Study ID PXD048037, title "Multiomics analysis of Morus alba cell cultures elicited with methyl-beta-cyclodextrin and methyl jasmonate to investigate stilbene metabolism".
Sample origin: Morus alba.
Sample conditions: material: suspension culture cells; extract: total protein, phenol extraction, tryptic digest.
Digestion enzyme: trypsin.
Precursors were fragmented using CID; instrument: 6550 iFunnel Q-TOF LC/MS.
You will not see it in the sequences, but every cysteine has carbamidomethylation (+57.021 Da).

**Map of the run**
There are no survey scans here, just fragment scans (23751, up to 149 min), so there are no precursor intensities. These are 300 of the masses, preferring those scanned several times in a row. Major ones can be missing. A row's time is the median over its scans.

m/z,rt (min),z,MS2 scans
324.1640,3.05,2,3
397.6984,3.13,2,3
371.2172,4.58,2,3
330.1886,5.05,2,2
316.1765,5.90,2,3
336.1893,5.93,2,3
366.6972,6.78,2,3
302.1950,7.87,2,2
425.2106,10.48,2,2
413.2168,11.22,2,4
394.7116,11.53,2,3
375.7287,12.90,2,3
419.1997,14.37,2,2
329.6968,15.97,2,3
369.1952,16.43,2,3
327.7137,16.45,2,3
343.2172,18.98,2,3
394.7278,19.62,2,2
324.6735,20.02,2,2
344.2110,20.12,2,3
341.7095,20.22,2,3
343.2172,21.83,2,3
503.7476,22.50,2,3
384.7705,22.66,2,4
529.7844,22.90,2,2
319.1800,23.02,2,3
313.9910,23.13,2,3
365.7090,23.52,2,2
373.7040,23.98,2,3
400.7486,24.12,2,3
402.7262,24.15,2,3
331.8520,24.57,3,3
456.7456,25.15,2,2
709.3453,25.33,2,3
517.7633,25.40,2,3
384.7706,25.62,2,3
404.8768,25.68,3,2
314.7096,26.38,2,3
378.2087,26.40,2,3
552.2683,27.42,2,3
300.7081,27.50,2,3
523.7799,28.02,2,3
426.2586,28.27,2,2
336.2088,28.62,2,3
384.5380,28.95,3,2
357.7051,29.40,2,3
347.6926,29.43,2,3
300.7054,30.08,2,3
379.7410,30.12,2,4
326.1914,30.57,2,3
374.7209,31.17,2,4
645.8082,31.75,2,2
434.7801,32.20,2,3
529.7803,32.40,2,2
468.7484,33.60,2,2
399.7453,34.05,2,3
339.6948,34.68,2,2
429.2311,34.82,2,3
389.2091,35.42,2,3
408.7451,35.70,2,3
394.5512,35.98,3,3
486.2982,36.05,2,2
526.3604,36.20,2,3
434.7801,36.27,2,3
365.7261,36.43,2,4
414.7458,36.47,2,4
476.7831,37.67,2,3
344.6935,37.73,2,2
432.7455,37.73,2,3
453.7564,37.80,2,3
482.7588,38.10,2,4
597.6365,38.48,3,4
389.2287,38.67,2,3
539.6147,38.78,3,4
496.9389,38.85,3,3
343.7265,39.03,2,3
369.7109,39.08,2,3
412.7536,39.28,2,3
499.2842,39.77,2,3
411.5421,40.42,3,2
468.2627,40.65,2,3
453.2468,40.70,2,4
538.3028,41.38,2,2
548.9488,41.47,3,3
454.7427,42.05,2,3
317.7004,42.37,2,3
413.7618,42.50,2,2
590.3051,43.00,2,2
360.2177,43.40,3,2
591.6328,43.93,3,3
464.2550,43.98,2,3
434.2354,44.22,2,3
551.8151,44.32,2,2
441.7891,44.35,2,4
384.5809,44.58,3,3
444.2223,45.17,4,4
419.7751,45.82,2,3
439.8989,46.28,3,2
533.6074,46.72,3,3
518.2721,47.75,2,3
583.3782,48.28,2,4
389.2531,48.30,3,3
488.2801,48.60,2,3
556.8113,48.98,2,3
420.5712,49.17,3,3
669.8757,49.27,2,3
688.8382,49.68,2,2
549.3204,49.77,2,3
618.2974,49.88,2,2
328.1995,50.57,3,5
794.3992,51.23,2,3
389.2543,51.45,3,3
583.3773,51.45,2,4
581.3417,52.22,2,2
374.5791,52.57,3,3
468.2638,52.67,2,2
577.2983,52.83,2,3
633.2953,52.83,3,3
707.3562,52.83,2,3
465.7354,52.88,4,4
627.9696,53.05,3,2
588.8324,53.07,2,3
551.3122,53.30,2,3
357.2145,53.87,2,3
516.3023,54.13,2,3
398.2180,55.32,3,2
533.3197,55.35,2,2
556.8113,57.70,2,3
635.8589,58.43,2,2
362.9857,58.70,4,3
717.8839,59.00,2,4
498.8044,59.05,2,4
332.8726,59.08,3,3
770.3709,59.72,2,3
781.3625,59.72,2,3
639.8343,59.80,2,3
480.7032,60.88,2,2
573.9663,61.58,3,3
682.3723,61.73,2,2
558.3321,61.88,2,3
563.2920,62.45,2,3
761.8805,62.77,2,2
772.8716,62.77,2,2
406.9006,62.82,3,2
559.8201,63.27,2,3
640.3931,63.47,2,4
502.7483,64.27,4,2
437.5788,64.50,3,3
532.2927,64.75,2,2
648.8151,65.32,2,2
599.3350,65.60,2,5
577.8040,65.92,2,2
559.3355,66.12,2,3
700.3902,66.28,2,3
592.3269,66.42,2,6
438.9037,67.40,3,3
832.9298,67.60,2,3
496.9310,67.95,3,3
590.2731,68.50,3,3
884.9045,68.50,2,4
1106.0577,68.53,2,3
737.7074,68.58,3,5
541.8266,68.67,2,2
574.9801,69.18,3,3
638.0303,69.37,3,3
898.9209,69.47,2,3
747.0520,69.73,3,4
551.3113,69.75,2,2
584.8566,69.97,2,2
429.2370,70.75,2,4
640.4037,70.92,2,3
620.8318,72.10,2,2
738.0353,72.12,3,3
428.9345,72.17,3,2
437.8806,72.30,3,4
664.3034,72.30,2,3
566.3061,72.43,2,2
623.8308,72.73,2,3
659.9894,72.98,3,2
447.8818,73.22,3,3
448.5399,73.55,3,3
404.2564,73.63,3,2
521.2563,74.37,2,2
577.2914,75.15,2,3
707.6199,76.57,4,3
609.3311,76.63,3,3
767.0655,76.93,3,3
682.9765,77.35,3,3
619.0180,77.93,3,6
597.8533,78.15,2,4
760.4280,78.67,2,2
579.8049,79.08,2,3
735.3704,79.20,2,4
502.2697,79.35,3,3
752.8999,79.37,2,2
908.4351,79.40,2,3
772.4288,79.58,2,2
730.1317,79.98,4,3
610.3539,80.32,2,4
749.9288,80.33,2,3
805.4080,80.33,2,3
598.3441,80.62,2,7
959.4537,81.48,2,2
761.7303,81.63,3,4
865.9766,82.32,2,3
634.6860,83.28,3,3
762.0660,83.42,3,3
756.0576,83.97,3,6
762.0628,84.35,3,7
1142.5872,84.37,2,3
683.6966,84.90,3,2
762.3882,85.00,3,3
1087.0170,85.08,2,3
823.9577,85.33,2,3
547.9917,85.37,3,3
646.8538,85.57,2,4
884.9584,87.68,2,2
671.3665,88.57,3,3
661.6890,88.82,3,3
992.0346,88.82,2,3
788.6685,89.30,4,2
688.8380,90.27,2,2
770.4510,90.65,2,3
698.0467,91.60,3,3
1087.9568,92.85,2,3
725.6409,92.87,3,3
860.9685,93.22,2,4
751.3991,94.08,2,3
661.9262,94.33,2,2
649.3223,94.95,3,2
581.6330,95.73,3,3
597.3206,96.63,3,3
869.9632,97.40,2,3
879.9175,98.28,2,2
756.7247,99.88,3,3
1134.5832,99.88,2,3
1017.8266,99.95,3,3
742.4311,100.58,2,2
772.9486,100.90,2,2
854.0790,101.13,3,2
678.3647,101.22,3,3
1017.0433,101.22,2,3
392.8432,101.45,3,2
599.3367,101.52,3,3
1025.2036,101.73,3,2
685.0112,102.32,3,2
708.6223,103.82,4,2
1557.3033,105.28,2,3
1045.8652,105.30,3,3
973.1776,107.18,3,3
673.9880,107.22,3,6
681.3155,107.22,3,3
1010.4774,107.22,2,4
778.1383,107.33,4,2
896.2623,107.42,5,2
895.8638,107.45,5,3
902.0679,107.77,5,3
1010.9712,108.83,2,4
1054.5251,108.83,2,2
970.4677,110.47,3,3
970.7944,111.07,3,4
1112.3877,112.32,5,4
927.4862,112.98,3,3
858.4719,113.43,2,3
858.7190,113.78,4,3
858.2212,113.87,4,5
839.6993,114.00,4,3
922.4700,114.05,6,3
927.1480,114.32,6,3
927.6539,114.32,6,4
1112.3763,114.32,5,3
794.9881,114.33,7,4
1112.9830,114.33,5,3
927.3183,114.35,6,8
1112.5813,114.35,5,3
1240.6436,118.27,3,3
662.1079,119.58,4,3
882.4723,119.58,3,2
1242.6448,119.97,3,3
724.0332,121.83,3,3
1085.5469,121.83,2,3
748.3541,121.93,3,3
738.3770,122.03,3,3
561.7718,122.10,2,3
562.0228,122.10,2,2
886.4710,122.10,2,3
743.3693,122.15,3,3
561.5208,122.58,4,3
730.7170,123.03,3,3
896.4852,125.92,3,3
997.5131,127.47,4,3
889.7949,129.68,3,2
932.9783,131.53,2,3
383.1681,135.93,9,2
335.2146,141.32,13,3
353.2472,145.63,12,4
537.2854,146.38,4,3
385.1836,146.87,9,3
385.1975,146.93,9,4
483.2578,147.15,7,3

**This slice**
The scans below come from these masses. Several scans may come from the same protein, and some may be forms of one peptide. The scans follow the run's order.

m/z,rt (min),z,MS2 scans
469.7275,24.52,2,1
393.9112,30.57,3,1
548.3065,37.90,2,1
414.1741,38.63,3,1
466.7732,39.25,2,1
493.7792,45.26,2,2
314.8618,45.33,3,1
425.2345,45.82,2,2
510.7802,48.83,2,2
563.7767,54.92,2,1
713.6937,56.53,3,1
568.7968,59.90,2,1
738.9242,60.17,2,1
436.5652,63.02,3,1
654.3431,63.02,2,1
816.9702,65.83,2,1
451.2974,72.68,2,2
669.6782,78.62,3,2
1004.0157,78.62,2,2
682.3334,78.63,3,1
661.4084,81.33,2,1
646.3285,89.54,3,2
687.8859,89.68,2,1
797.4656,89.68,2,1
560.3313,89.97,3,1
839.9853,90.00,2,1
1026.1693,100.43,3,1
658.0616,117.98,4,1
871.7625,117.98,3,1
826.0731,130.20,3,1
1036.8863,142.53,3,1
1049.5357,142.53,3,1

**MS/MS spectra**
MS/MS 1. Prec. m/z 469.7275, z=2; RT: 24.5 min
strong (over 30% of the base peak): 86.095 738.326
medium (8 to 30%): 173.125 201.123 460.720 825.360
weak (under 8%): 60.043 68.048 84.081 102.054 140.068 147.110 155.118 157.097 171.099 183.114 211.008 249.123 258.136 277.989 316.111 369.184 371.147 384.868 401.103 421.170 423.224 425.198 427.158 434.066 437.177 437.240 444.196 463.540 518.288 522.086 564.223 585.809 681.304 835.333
ID: LSGEEFEK (confident)
Source protein: Protein disulfide-isomerase (L484_013361, W9R743, Morus notabilis)
Interpreted peaks: 60.043 Imm-S, 84.081 Imm-K-17, 86.095 Imm-L/I, 102.054 Imm-E, 147.110 y1, 173.125 a2, 183.114 b2-18, 201.123 b2, 316.111 int. GEE, 423.224 y3, 460.720 precursor-18(2+), 681.304 y5, 738.326 y6, 825.360 y7

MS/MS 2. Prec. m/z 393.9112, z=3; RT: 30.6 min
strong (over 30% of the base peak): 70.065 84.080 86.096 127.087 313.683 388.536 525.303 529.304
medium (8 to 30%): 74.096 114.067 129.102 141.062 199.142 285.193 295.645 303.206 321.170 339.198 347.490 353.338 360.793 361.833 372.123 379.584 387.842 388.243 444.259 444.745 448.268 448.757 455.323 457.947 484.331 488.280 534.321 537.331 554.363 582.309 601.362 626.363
ID: none found

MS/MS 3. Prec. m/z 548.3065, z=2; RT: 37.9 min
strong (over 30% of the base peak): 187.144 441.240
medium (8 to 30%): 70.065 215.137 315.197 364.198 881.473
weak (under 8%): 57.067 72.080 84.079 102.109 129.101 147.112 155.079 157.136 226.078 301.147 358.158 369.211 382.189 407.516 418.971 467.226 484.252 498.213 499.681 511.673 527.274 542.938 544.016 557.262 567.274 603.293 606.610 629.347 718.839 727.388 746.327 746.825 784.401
ID: TLPGPVTDPAK (probable)
Source protein: Glutamine synthetase (L484_001109, W9SNP7, Morus notabilis)
Interpreted peaks: 70.065 Imm-P, 72.080 Imm-V, 84.079 Imm-K-17, 129.101 y1-18, 147.112 y1, 155.079 int. PG, 187.144 a2, 215.137 b2, 315.197 y3, 364.198 y7(2+), 369.211 b4, 441.240 y9(2+), 567.274 int. PGPVTD, 727.388 y7, 784.401 y8, 881.473 y9

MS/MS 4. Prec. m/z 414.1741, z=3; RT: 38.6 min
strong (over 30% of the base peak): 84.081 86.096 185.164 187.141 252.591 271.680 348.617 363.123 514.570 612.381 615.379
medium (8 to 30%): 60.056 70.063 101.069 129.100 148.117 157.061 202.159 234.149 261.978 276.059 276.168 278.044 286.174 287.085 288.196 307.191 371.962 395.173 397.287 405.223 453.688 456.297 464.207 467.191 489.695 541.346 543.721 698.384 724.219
ID: unidentified

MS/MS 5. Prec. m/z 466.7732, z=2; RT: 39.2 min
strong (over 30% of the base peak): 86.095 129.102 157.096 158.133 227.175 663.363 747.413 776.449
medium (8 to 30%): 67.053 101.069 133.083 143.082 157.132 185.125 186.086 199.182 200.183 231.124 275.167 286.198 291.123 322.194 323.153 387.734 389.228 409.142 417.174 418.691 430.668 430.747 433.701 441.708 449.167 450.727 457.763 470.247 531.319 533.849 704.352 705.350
ID: GVLSTLSQK (probable)
Source protein: DUF2470 domain-containing protein (L484_014756, W9QLY3, Morus notabilis)
Interpreted peaks: 86.095 Imm-L/I, 129.102 a2, 157.096 b2, 275.167 y2, 457.763 precursor-18(2+), 663.363 y6, 776.449 y7

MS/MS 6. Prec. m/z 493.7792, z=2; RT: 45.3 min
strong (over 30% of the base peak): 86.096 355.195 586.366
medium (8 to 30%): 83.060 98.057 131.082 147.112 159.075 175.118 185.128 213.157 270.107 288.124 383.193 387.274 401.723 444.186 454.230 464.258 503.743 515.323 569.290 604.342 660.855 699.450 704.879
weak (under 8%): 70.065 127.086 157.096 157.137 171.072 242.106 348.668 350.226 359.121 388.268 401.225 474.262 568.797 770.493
ID: ESAIAQVIR (probable)
Source protein: DUF642 domain-containing protein (L484_003208, W9RT32, Morus notabilis)
Interpreted peaks: 86.096 Imm-L/I, 131.082 int. SA-28, 159.075 int. SA, 175.118 y1, 185.128 int. AI, 270.107 b3-18, 288.124 b3, 350.226 y6(2+), 383.193 b4-18, 387.274 y3, 454.230 b5-18, 515.323 y4, 586.366 y5, 699.450 y6, 770.493 y7

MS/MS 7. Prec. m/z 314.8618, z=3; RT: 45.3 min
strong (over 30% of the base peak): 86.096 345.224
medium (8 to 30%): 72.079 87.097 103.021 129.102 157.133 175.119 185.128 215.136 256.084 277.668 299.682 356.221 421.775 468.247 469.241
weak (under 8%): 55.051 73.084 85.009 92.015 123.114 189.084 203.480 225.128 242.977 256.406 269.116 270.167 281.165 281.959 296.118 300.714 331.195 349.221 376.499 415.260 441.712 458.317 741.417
ID: AIEK(+43.01)LGLR (probable)
Source protein: Glutamine synthetase (L484_001109, W9SNP7, Morus notabilis)
Interpreted peaks: 86.096 Imm-L/I, 157.133 a2, 175.119 y1, 185.128 b2, 299.682 b5(2+), 345.224 y3, 468.247 b4-17, 741.417 y6-17

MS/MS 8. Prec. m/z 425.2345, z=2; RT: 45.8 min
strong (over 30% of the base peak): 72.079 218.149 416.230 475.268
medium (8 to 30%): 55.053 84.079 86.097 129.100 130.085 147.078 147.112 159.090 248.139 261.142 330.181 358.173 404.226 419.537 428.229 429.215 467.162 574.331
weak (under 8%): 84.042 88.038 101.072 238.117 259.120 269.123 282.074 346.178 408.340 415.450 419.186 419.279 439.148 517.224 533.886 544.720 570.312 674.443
ID: QFVAWAK (confident)
Source protein: Translationally-controlled tumor protein homolog (L484_023512, W9RVE9, Morus notabilis)
Interpreted peaks: 72.079 Imm-V, 84.079 Imm-K-17, 101.072 a1, 130.085 y1-17, 147.112 y1, 159.090 Imm-W, 218.149 y2, 248.139 a2, 358.173 b3-17, 404.226 y3, 416.230 precursor-18(2+), 428.229 b4-18, 429.215 b4-17, 475.268 y4, 574.331 y5

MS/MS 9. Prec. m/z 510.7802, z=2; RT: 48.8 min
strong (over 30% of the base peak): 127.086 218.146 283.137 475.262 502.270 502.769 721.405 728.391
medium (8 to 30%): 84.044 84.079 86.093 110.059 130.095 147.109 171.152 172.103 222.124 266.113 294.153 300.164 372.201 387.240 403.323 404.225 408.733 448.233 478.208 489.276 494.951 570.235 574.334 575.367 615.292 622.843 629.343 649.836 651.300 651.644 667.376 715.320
Compared with scan 8, the neutral mass is about 171.09 Da heavier. The peaks in common include that scan's y2, y3, y4 and y5.
ID: K(+43.01)QFVAWAK (probable)
Source protein: Translationally-controlled tumor protein homolog (L484_023512, W9RVE9, Morus notabilis)
Interpreted peaks: 84.044 Imm-Q-17, 84.079 Imm-K-17, 218.146 y2, 283.137 b2-17, 300.164 b2, 404.225 y3, 475.262 y4, 502.270 precursor-17(2+), 574.334 y5, 721.405 y6

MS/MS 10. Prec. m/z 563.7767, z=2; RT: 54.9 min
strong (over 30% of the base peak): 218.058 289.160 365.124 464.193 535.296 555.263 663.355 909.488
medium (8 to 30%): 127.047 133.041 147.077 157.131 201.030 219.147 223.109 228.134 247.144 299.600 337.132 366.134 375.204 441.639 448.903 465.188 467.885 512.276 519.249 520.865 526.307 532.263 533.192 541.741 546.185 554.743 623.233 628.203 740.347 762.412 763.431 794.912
ID: CGFVQFVNR (confident)
Source protein: Polyadenylate-binding protein RBP45 (L484_017833, W9QQ20, Morus notabilis)
Interpreted peaks: 133.041 a1, 218.058 b2, 219.147 int. FV-28, 228.134 int. VQ, 247.144 int. FV, 289.160 y2, 337.132 a3, 365.124 b3, 464.193 b4, 535.296 y4, 555.263 precursor-17(2+), 663.355 y5, 909.488 y7

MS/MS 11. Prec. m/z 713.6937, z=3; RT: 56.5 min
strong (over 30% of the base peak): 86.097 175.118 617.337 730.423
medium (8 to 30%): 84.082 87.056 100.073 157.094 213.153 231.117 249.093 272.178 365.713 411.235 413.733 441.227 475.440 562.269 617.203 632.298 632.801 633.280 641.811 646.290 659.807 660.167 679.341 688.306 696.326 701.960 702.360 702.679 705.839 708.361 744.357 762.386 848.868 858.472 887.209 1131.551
ID: ANAEHALSTLN(+0.98)GTQLGGQSIR (unlikely) or AN(+0.98)AEHALSTLNGTQLGGQSIR (unlikely)
Too few site-determining ions to place the modification firmly.
Source protein: Polyadenylate-binding protein RBP45 (L484_017833, W9QQ20, Morus notabilis), if the peptide is right
Interpreted peaks (first sequence): 86.097 Imm-L/I, 87.056 Imm-N, 175.118 y1, 365.713 y7(2+), 562.269 b11(2+), 617.337 y6, 632.298 b13-18(2+), 632.801 b13-17(2+), 696.326 b14-18(2+), 708.361 y14-17(2+), 730.423 y7, 858.472 y8

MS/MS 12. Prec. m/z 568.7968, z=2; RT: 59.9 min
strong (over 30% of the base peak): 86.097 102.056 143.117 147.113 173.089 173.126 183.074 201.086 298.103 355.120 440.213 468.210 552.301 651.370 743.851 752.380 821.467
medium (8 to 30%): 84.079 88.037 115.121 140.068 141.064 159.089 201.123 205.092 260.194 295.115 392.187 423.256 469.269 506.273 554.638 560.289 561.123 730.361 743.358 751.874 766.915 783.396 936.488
ID: EADGIVEYLK (confident)
Source protein: Protein disulfide-isomerase (L484_013361, W9R743, Morus notabilis)
Interpreted peaks: 84.079 Imm-K-17, 86.097 Imm-L/I, 102.056 a1, 147.113 y1, 173.089 a2, 183.074 b2-18, 201.086 b2, 260.194 y2, 298.103 b3-18, 355.120 b4-18, 423.256 y3, 468.210 b5-18, 552.301 y4, 560.289 precursor-17(2+), 651.370 y5, 821.467 y7, 936.488 y8

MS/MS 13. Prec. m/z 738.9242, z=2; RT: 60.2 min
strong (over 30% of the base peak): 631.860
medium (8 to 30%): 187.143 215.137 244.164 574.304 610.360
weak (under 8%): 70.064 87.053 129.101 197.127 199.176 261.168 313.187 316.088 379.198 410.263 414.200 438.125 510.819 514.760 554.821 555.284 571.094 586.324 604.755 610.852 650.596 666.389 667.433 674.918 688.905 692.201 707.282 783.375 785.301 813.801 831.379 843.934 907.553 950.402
ID: not identified

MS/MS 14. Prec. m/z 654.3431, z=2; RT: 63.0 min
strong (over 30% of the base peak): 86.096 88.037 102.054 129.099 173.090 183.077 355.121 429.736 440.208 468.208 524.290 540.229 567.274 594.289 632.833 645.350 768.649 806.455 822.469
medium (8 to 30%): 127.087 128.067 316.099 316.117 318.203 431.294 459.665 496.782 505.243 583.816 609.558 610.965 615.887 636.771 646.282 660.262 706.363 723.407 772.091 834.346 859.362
ID: EADGIVEYLK(+43.01)K (unlikely)
Source protein: Protein disulfide-isomerase (L484_013361, W9R743, Morus notabilis), if the peptide is right
Interpreted peaks: 86.096 Imm-L/I, 102.054 a1, 173.090 a2, 183.077 b2-18, 316.117 b3, 355.121 b4-18, 431.294 y3, 468.208 b5-18, 567.274 b6-18, 645.350 precursor-18(2+), 706.363 y5-17, 723.407 y5, 822.469 y6

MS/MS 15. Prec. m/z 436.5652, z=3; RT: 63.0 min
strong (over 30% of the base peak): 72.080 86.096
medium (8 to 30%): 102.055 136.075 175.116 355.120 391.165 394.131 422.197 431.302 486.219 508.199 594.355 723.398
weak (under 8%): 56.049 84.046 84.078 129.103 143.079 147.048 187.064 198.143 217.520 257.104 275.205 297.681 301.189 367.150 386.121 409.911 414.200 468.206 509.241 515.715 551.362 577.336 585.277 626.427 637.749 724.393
ID: EADGIVEYLK(+43.01)K (unlikely) or EADGIVEYLKK(+43.01) (unlikely)
Too few site-determining ions to place the modification firmly.
Source protein: Protein disulfide-isomerase (L484_013361, W9R743, Morus notabilis), if the peptide is right
Interpreted peaks (first sequence): 72.080 Imm-V, 86.096 Imm-L/I, 102.055 a1, 136.075 Imm-Y, 297.681 y4(2+), 301.189 y2-17, 355.120 b4-18, 431.302 y3, 468.206 b5-18, 486.219 b5, 577.336 y4-17, 585.277 b6, 594.355 y4, 723.398 y5

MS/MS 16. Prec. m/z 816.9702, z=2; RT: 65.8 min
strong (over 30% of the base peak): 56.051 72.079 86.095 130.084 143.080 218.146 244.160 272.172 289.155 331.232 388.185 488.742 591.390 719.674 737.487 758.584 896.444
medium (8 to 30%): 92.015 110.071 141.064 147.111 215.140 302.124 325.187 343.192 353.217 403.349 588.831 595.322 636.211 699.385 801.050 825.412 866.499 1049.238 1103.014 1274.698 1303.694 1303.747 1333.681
ID: not identified

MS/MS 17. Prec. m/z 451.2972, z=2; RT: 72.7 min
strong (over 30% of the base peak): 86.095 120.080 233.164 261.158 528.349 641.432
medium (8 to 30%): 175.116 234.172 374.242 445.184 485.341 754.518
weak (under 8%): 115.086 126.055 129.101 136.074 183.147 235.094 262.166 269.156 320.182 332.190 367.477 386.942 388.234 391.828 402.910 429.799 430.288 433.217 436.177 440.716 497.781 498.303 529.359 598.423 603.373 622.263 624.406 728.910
ID: FLLPK(+43.01)LK (likely) or FLLPKLK(+43.01) (unlikely)
Too few site-determining ions to place the modification firmly.
Source protein: Translationally-controlled tumor protein homolog (L484_023512, W9RVE9, Morus notabilis)
Interpreted peaks (first sequence): 86.095 Imm-L/I, 120.080 Imm-F, 129.101 y1-18, 233.164 a2, 261.158 b2, 374.242 b3, 528.349 y4, 624.406 y5-17, 641.432 y5, 754.518 y6

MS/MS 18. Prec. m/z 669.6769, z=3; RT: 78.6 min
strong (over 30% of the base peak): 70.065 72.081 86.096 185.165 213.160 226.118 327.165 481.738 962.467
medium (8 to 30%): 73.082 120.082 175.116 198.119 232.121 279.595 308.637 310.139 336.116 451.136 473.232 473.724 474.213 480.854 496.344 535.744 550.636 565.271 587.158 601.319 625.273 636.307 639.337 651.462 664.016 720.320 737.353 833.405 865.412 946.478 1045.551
ID: IVIGLYGDDVPQTAENFR (confident)
Source protein: Peptidyl-prolyl cis-trans isomerase (L484_017475, W9QW97, Morus notabilis)
Interpreted peaks: 70.065 Imm-P, 72.081 Imm-V, 86.096 Imm-L/I, 120.082 Imm-F, 175.116 y1, 185.165 a2, 213.160 b2, 226.118 int. PQ, 310.139 y5-17(2+), 327.165 int. PQT, 336.116 int. YGD, 473.232 y8-17(2+), 481.738 y8(2+), 496.344 b5, 565.271 y4, 636.307 y5, 720.320 y6-17, 737.353 y6, 865.412 y7, 946.478 b9, 962.467 y8, 1045.551 b10

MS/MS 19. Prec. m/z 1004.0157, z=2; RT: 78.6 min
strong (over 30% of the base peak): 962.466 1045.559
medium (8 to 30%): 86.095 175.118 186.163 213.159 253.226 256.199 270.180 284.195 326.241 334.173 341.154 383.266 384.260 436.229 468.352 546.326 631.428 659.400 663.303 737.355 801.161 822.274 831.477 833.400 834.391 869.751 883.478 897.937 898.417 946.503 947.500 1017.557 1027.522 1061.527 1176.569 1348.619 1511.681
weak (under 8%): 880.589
The same neutral mass as scan 18, at another charge and at about the same time. Shared peaks include scan 18's b2, b10, y1, y6 and y8.
ID: IVIGLYGDDVPQTAENFR (confident)
Source protein: Peptidyl-prolyl cis-trans isomerase (L484_017475, W9QW97, Morus notabilis)
Interpreted peaks: 86.095 Imm-L/I, 175.118 y1, 213.159 b2, 270.180 int. VIG, 284.195 int. IGL, 326.241 b3, 334.173 int. GLY, 383.266 b4, 436.229 y3, 659.400 b6, 737.355 y6, 831.477 b8, 897.937 y16(2+), 946.503 b9, 962.466 y8, 1017.557 a10, 1045.559 b10, 1061.527 y9, 1176.569 y10, 1348.619 y12, 1511.681 y13

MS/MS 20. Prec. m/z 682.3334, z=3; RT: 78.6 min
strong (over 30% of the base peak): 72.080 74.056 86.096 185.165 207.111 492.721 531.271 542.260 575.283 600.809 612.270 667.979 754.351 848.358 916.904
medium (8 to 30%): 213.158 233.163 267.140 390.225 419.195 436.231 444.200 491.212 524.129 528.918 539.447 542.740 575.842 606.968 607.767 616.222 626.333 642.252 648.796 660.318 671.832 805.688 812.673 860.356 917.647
ID: no reliable match

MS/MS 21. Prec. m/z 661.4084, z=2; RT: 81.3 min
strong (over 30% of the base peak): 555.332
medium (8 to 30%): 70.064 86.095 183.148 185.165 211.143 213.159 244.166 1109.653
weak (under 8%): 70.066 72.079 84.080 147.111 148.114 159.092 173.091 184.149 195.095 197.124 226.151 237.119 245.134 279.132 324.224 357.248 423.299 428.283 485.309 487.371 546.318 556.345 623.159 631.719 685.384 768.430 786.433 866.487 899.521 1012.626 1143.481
ID: LVPLLTEAGALPK (confident)
Source protein: Glutaredoxin (X2C0H0, Morus alba)
Interpreted peaks: 70.064 Imm-P, 72.079 Imm-V, 84.080 Imm-K-17, 86.095 Imm-L/I, 147.111 y1, 183.148 int. PL-28, 184.149 int. PL-28 iso1, 185.165 a2, 211.143 int. PL, 213.159 b2, 244.166 y2, 324.224 int. PLL, 357.248 y3, 423.299 b4, 428.283 y4, 485.309 y5, 546.318 y11-18(2+), 555.332 y11(2+), 556.345 y6, 685.384 y7, 768.430 y8-18, 786.433 y8, 899.521 y9, 1109.653 y11

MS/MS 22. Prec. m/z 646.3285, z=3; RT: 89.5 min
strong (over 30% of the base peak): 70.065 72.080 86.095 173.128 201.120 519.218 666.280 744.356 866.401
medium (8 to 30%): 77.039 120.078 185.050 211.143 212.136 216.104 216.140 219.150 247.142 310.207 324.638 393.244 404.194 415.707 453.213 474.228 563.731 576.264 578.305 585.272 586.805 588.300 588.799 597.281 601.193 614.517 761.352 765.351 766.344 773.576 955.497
ID: FVED(+14.02)ASVPIVTVFDNDR (possible) or FVE(+14.02)DASVPIVTVFDNDR (unlikely)
Too few site-determining ions to place the modification firmly.
Source protein: Protein disulfide-isomerase (L484_013361, W9R743, Morus notabilis)
Interpreted peaks (first sequence): 70.065 Imm-P, 72.080 Imm-V, 86.095 Imm-L/I, 211.143 int. PI, 219.150 a2, 247.142 b2, 324.638 y5-18(2+), 404.194 y3, 474.228 y8-18(2+), 519.218 y4, 576.264 b5, 588.300 y10(2+), 666.280 y5, 744.356 b7-18, 765.351 y6, 866.401 y7

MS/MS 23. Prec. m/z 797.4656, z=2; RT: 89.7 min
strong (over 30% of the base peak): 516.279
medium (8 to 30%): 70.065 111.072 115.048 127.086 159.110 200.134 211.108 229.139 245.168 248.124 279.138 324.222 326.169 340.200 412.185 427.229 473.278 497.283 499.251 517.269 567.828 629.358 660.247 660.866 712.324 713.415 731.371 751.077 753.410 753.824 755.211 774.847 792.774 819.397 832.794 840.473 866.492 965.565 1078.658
ID: LVPLLTEAGALPK(+43.01)ASA (possible)
Source protein: Glutaredoxin (X2C0H0, Morus alba), if the peptide is right
Interpreted peaks: 70.065 Imm-P, 248.124 y3, 340.200 int. PK(+43.01)A, 427.229 int. PK(+43.01)AS, 499.251 y5-17, 516.279 y5, 629.358 y6, 965.565 b10, 1078.658 b11

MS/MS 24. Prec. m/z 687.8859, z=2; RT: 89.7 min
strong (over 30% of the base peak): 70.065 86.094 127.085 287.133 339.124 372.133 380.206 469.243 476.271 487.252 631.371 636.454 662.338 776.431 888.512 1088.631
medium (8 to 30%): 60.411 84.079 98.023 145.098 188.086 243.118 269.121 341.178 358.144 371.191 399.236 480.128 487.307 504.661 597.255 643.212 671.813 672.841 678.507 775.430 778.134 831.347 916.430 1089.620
ID: DK(+43.01)SIILWDLTK (probable)
Source protein: RACK1-like protein (A0A192GQJ1, Morus notabilis)
Interpreted peaks: 86.094 Imm-L/I, 269.121 b2-18, 287.133 b2, 469.243 b4-18, 476.271 y4, 487.252 b4, 662.338 y5, 775.430 y6, 888.512 y7, 1088.631 y9

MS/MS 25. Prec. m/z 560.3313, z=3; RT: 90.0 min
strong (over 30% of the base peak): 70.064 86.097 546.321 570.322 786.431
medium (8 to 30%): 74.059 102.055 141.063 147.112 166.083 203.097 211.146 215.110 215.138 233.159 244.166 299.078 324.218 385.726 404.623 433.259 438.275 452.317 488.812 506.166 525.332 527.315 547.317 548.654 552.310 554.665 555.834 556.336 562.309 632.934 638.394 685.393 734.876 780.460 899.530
ID: (+43.01)-EGKLVPLLTEAGALPK (unlikely) or EGK(+43.01)LVPLLTEAGALPK (unlikely)
Too few site-determining ions to place the modification firmly.
Source protein: Glutaredoxin (X2C0H0, Morus alba), if the peptide is right
Interpreted peaks (first sequence): 70.064 Imm-P, 74.059 y1(2+), 86.097 Imm-L/I, 102.055 Imm-E, 147.112 y1, 215.138 int. LT, 244.166 y2, 438.275 b8-18(2+), 546.321 y11-18(2+), 552.310 b5-18, 556.336 y6, 570.322 b5, 685.393 y7, 780.460 b7, 786.431 y8, 899.530 y9

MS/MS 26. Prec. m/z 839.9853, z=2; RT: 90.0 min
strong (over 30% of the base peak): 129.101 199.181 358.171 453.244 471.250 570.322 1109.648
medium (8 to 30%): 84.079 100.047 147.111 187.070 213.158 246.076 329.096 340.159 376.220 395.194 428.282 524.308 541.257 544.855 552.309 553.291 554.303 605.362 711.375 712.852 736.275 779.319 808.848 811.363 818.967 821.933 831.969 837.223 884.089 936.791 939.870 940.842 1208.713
ID: (+43.01)-EGKLVPLLTEAGALPK (unlikely) or EGK(+43.01)LVPLLTEAGALPK (unlikely)
Too few site-determining ions to place the modification firmly.
Source protein: Glutaredoxin (X2C0H0, Morus alba), if the peptide is right
Interpreted peaks (first sequence): 84.079 Imm-K-17, 129.101 y1-18, 147.111 y1, 213.158 int. LV, 340.159 b3-18, 358.171 b3, 428.282 y4, 453.244 b4-18, 471.250 b4, 552.309 b5-18, 553.291 b5-17, 570.322 b5, 1109.648 y11, 1208.713 y12

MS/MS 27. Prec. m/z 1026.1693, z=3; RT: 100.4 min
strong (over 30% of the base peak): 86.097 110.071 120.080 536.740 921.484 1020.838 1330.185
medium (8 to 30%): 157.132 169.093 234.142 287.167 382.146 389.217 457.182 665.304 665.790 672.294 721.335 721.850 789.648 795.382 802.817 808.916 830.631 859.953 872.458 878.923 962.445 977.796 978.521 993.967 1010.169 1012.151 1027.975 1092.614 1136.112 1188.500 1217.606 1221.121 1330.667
ID: DFHGSVEAFHVNTVDTTGAGDAFIGALLSK (possible)
Source protein: fructokinase (L484_003616, W9RP12, Morus notabilis), if the peptide is right
Interpreted peaks: 86.097 Imm-L/I, 110.071 Imm-H, 120.080 Imm-F, 234.142 y2, 382.146 b3-18, 389.217 int. AFIG, 457.182 b4, 721.335 b13(2+), 859.953 y18-18(2+), 1217.606 y24(2+), 1330.185 y27-18(2+), 1330.667 y27-17(2+)

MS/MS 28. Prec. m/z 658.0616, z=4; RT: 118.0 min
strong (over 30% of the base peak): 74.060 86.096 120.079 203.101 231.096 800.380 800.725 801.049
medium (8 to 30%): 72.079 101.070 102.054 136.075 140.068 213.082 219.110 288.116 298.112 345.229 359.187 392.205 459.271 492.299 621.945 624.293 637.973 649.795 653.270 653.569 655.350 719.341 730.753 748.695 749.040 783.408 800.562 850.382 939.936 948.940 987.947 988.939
ID: TEGVSFLVGDLEASQGAFQYFGLR, carrying a calcium ion in place of two protons (+37.947 Da) at an undetermined site (possible)
Source protein: Protein disulfide-isomerase (L484_013361, W9R743, Morus notabilis), if the peptide is right
Interpreted peaks: 72.079 Imm-V, 74.060 a1, 86.096 Imm-L/I, 101.070 Imm-Q, 102.054 Imm-E, 120.079 Imm-F, 136.075 Imm-Y, 203.101 a2, 213.082 b2-18, 219.110 int. AF, 231.096 b2, 288.116 b3, 392.205 y6(2+), 655.350 y5, 783.408 y6

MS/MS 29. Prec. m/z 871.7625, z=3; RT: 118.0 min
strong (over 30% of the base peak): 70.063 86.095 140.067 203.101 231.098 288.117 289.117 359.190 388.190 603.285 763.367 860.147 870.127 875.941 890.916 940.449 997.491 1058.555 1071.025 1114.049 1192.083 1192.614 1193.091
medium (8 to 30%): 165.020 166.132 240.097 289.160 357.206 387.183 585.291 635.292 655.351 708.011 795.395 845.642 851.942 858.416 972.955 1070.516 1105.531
ID: TEGVSFLVGDLEASQGAFQYFGLR with a sodium ion in place of a proton (+21.982 Da) (unlocalised) (unlikely)
Source protein: Protein disulfide-isomerase (L484_013361, W9R743, Morus notabilis), if the peptide is right
Interpreted peaks: 86.095 Imm-L/I, 203.101 a2, 231.098 b2, 288.117 b3, 359.190 a4, 387.183 b4, 585.291 y10-17(2+), 603.285 b6-18, 655.351 y5, 890.916 y16(2+), 940.449 y17(2+), 1058.555 y9, 1070.516 y19(2+), 1071.025 y19(2+) iso1, 1105.531 y20-17(2+), 1114.049 y20(2+), 1192.083 y22(2+)

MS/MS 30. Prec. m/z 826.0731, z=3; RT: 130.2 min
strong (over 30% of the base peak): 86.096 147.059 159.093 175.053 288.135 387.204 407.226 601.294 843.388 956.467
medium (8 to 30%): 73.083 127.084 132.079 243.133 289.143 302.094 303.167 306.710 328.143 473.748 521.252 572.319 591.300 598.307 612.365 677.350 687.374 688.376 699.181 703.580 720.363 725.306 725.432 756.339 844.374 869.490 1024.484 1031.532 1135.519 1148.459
ID: (+43.01)-MLVYQDLLSGDELLSDSFPYK (possible)
Source protein: Translationally-controlled tumor protein homolog (L484_023512, W9RVE9, Morus notabilis), if the peptide is right
Interpreted peaks: 86.096 Imm-L/I, 147.059 a1, 175.053 b1, 243.133 int. EL, 288.135 b2, 302.094 int. GDE, 387.204 b3, 407.226 y3, 843.388 y7, 956.467 y8

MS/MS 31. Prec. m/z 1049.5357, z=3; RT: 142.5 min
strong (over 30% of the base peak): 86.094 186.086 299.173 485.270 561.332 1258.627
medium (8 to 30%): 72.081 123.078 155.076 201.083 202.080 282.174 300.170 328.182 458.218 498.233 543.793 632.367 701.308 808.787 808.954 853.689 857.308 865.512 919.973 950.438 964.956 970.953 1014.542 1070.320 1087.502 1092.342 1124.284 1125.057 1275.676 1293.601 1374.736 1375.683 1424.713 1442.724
ID: GQIVSFGEMLIDFVPTVSGVSLAEAPGFLK with a calcium ion in place of two protons (+37.947 Da) (unlocalised) (possible)
Source protein: fructokinase (L484_003616, W9RP12, Morus notabilis), if the peptide is right
Interpreted peaks: 72.081 Imm-V, 86.094 Imm-L/I, 186.086 b2, 201.083 int. AE, 299.173 b3, 485.270 b5, 561.332 y5, 632.367 y6, 1014.542 y10-18, 1275.676 y13, 1374.736 y14, 1424.713 y27(2+)

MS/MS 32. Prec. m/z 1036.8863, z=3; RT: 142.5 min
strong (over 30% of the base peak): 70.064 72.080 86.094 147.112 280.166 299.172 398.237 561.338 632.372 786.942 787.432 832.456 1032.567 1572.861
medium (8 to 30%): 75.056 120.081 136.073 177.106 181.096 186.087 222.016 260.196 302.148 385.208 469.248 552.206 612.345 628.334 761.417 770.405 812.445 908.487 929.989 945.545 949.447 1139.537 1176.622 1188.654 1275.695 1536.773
ID: GQIVSFGEMLIDFVPTVSGVSLAEAPGFLK (confident)
Source protein: fructokinase (L484_003616, W9RP12, Morus notabilis)
Interpreted peaks: 70.064 Imm-P, 72.080 Imm-V, 86.094 Imm-L/I, 120.081 Imm-F, 147.112 y1, 186.087 b2, 260.196 y2, 299.172 b3, 302.148 int. PGF, 385.208 int. PTVS, 398.237 b4, 561.338 y5, 632.372 y6, 761.417 y7, 786.942 y16(2+), 832.456 y8, 945.545 y9, 949.447 b9, 1032.567 y10, 1188.654 y12, 1275.695 y13, 1536.773 b14, 1572.861 y16

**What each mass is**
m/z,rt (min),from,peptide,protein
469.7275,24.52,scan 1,LSGEEFEK,Protein disulfide-isomerase (W9R743)
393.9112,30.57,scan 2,unknown,-
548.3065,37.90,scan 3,TLPGPVTDPAK,Glutamine synthetase (W9SNP7)
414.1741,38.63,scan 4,unknown,-
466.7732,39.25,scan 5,GVLSTLSQK,DUF2470 domain-containing protein (W9QLY3)
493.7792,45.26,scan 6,ESAIAQVIR,DUF642 domain-containing protein (W9RT32)
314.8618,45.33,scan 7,AIEK(+43.01)LGLR,Glutamine synthetase (W9SNP7)
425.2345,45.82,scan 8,QFVAWAK,Translationally-controlled tumor protein homolog (W9RVE9)
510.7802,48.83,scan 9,K(+43.01)QFVAWAK,Translationally-controlled tumor protein homolog (W9RVE9)
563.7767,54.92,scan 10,CGFVQFVNR,Polyadenylate-binding protein RBP45 (W9QQ20)
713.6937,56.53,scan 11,ANAEHALSTLN(+0.98)GTQLGGQSIR (only a guess),"Polyadenylate-binding protein RBP45 (W9QQ20), if the peptide is right"
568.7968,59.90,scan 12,EADGIVEYLK,Protein disulfide-isomerase (W9R743)
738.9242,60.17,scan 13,unknown,-
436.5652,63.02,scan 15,EADGIVEYLK(+43.01)K (only a guess),"Protein disulfide-isomerase (W9R743), if the peptide is right"
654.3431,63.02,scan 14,EADGIVEYLK(+43.01)K (only a guess),"Protein disulfide-isomerase (W9R743), if the peptide is right"
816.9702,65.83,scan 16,unknown,-
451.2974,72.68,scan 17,FLLPK(+43.01)LK (site uncertain),Translationally-controlled tumor protein homolog (W9RVE9)
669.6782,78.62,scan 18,IVIGLYGDDVPQTAENFR,Peptidyl-prolyl cis-trans isomerase (W9QW97)
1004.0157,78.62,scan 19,IVIGLYGDDVPQTAENFR,Peptidyl-prolyl cis-trans isomerase (W9QW97)
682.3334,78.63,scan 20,unknown,-
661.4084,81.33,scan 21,LVPLLTEAGALPK,Glutaredoxin (X2C0H0)
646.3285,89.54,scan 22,FVED(+14.02)ASVPIVTVFDNDR (site uncertain),Protein disulfide-isomerase (W9R743)
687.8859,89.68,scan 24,DK(+43.01)SIILWDLTK,RACK1-like protein (A0A192GQJ1)
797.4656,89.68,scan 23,LVPLLTEAGALPK(+43.01)ASA (only a guess),"Glutaredoxin (X2C0H0), if the peptide is right"
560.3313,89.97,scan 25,(+43.01)-EGKLVPLLTEAGALPK (only a guess),"Glutaredoxin (X2C0H0), if the peptide is right"
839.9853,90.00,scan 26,(+43.01)-EGKLVPLLTEAGALPK (only a guess),"Glutaredoxin (X2C0H0), if the peptide is right"
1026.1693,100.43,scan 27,DFHGSVEAFHVNTVDTTGAGDAFIGALLSK (uncertain),"fructokinase (W9RP12), if the peptide is right"
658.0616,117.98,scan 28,"TEGVSFLVGDLEASQGAFQYFGLR, carrying a calcium ion in place of two protons (+37.947 Da) at an undetermined site (only a guess)","Protein disulfide-isomerase (W9R743), if the peptide is right"
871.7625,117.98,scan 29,TEGVSFLVGDLEASQGAFQYFGLR with a sodium ion in place of a proton (+21.982 Da) (unlocalised) (only a guess),"Protein disulfide-isomerase (W9R743), if the peptide is right"
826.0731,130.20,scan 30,(+43.01)-MLVYQDLLSGDELLSDSFPYK (only a guess),"Translationally-controlled tumor protein homolog (W9RVE9), if the peptide is right"
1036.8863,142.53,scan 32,GQIVSFGEMLIDFVPTVSGVSLAEAPGFLK,fructokinase (W9RP12)
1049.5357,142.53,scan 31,GQIVSFGEMLIDFVPTVSGVSLAEAPGFLK with a calcium ion in place of two protons (+37.947 Da) (unlocalised) (only a guess),"fructokinase (W9RP12), if the peptide is right"

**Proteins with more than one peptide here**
- Scans 1, 12 and 22: 3 peptides of Protein disulfide-isomerase (L484_013361, W9R743, Morus notabilis). These scans cover residues 127-136, 170-177 and 236-252 of its 502 residues. Scans 14, 15, 28 and 29 may belong here too.
- Scans 3 and 7: 2 peptides of Glutamine synthetase (L484_001109, W9SNP7, Morus notabilis). These scans cover residues 39-49 and 269-276 of its 327 residues.
- Scans 8, 9 and 17: 3 peptides of Translationally-controlled tumor protein homolog (L484_023512, W9RVE9, Morus notabilis). These scans cover residues 85-92 and 120-126 of its 168 residues. Scan 30 may belong here too.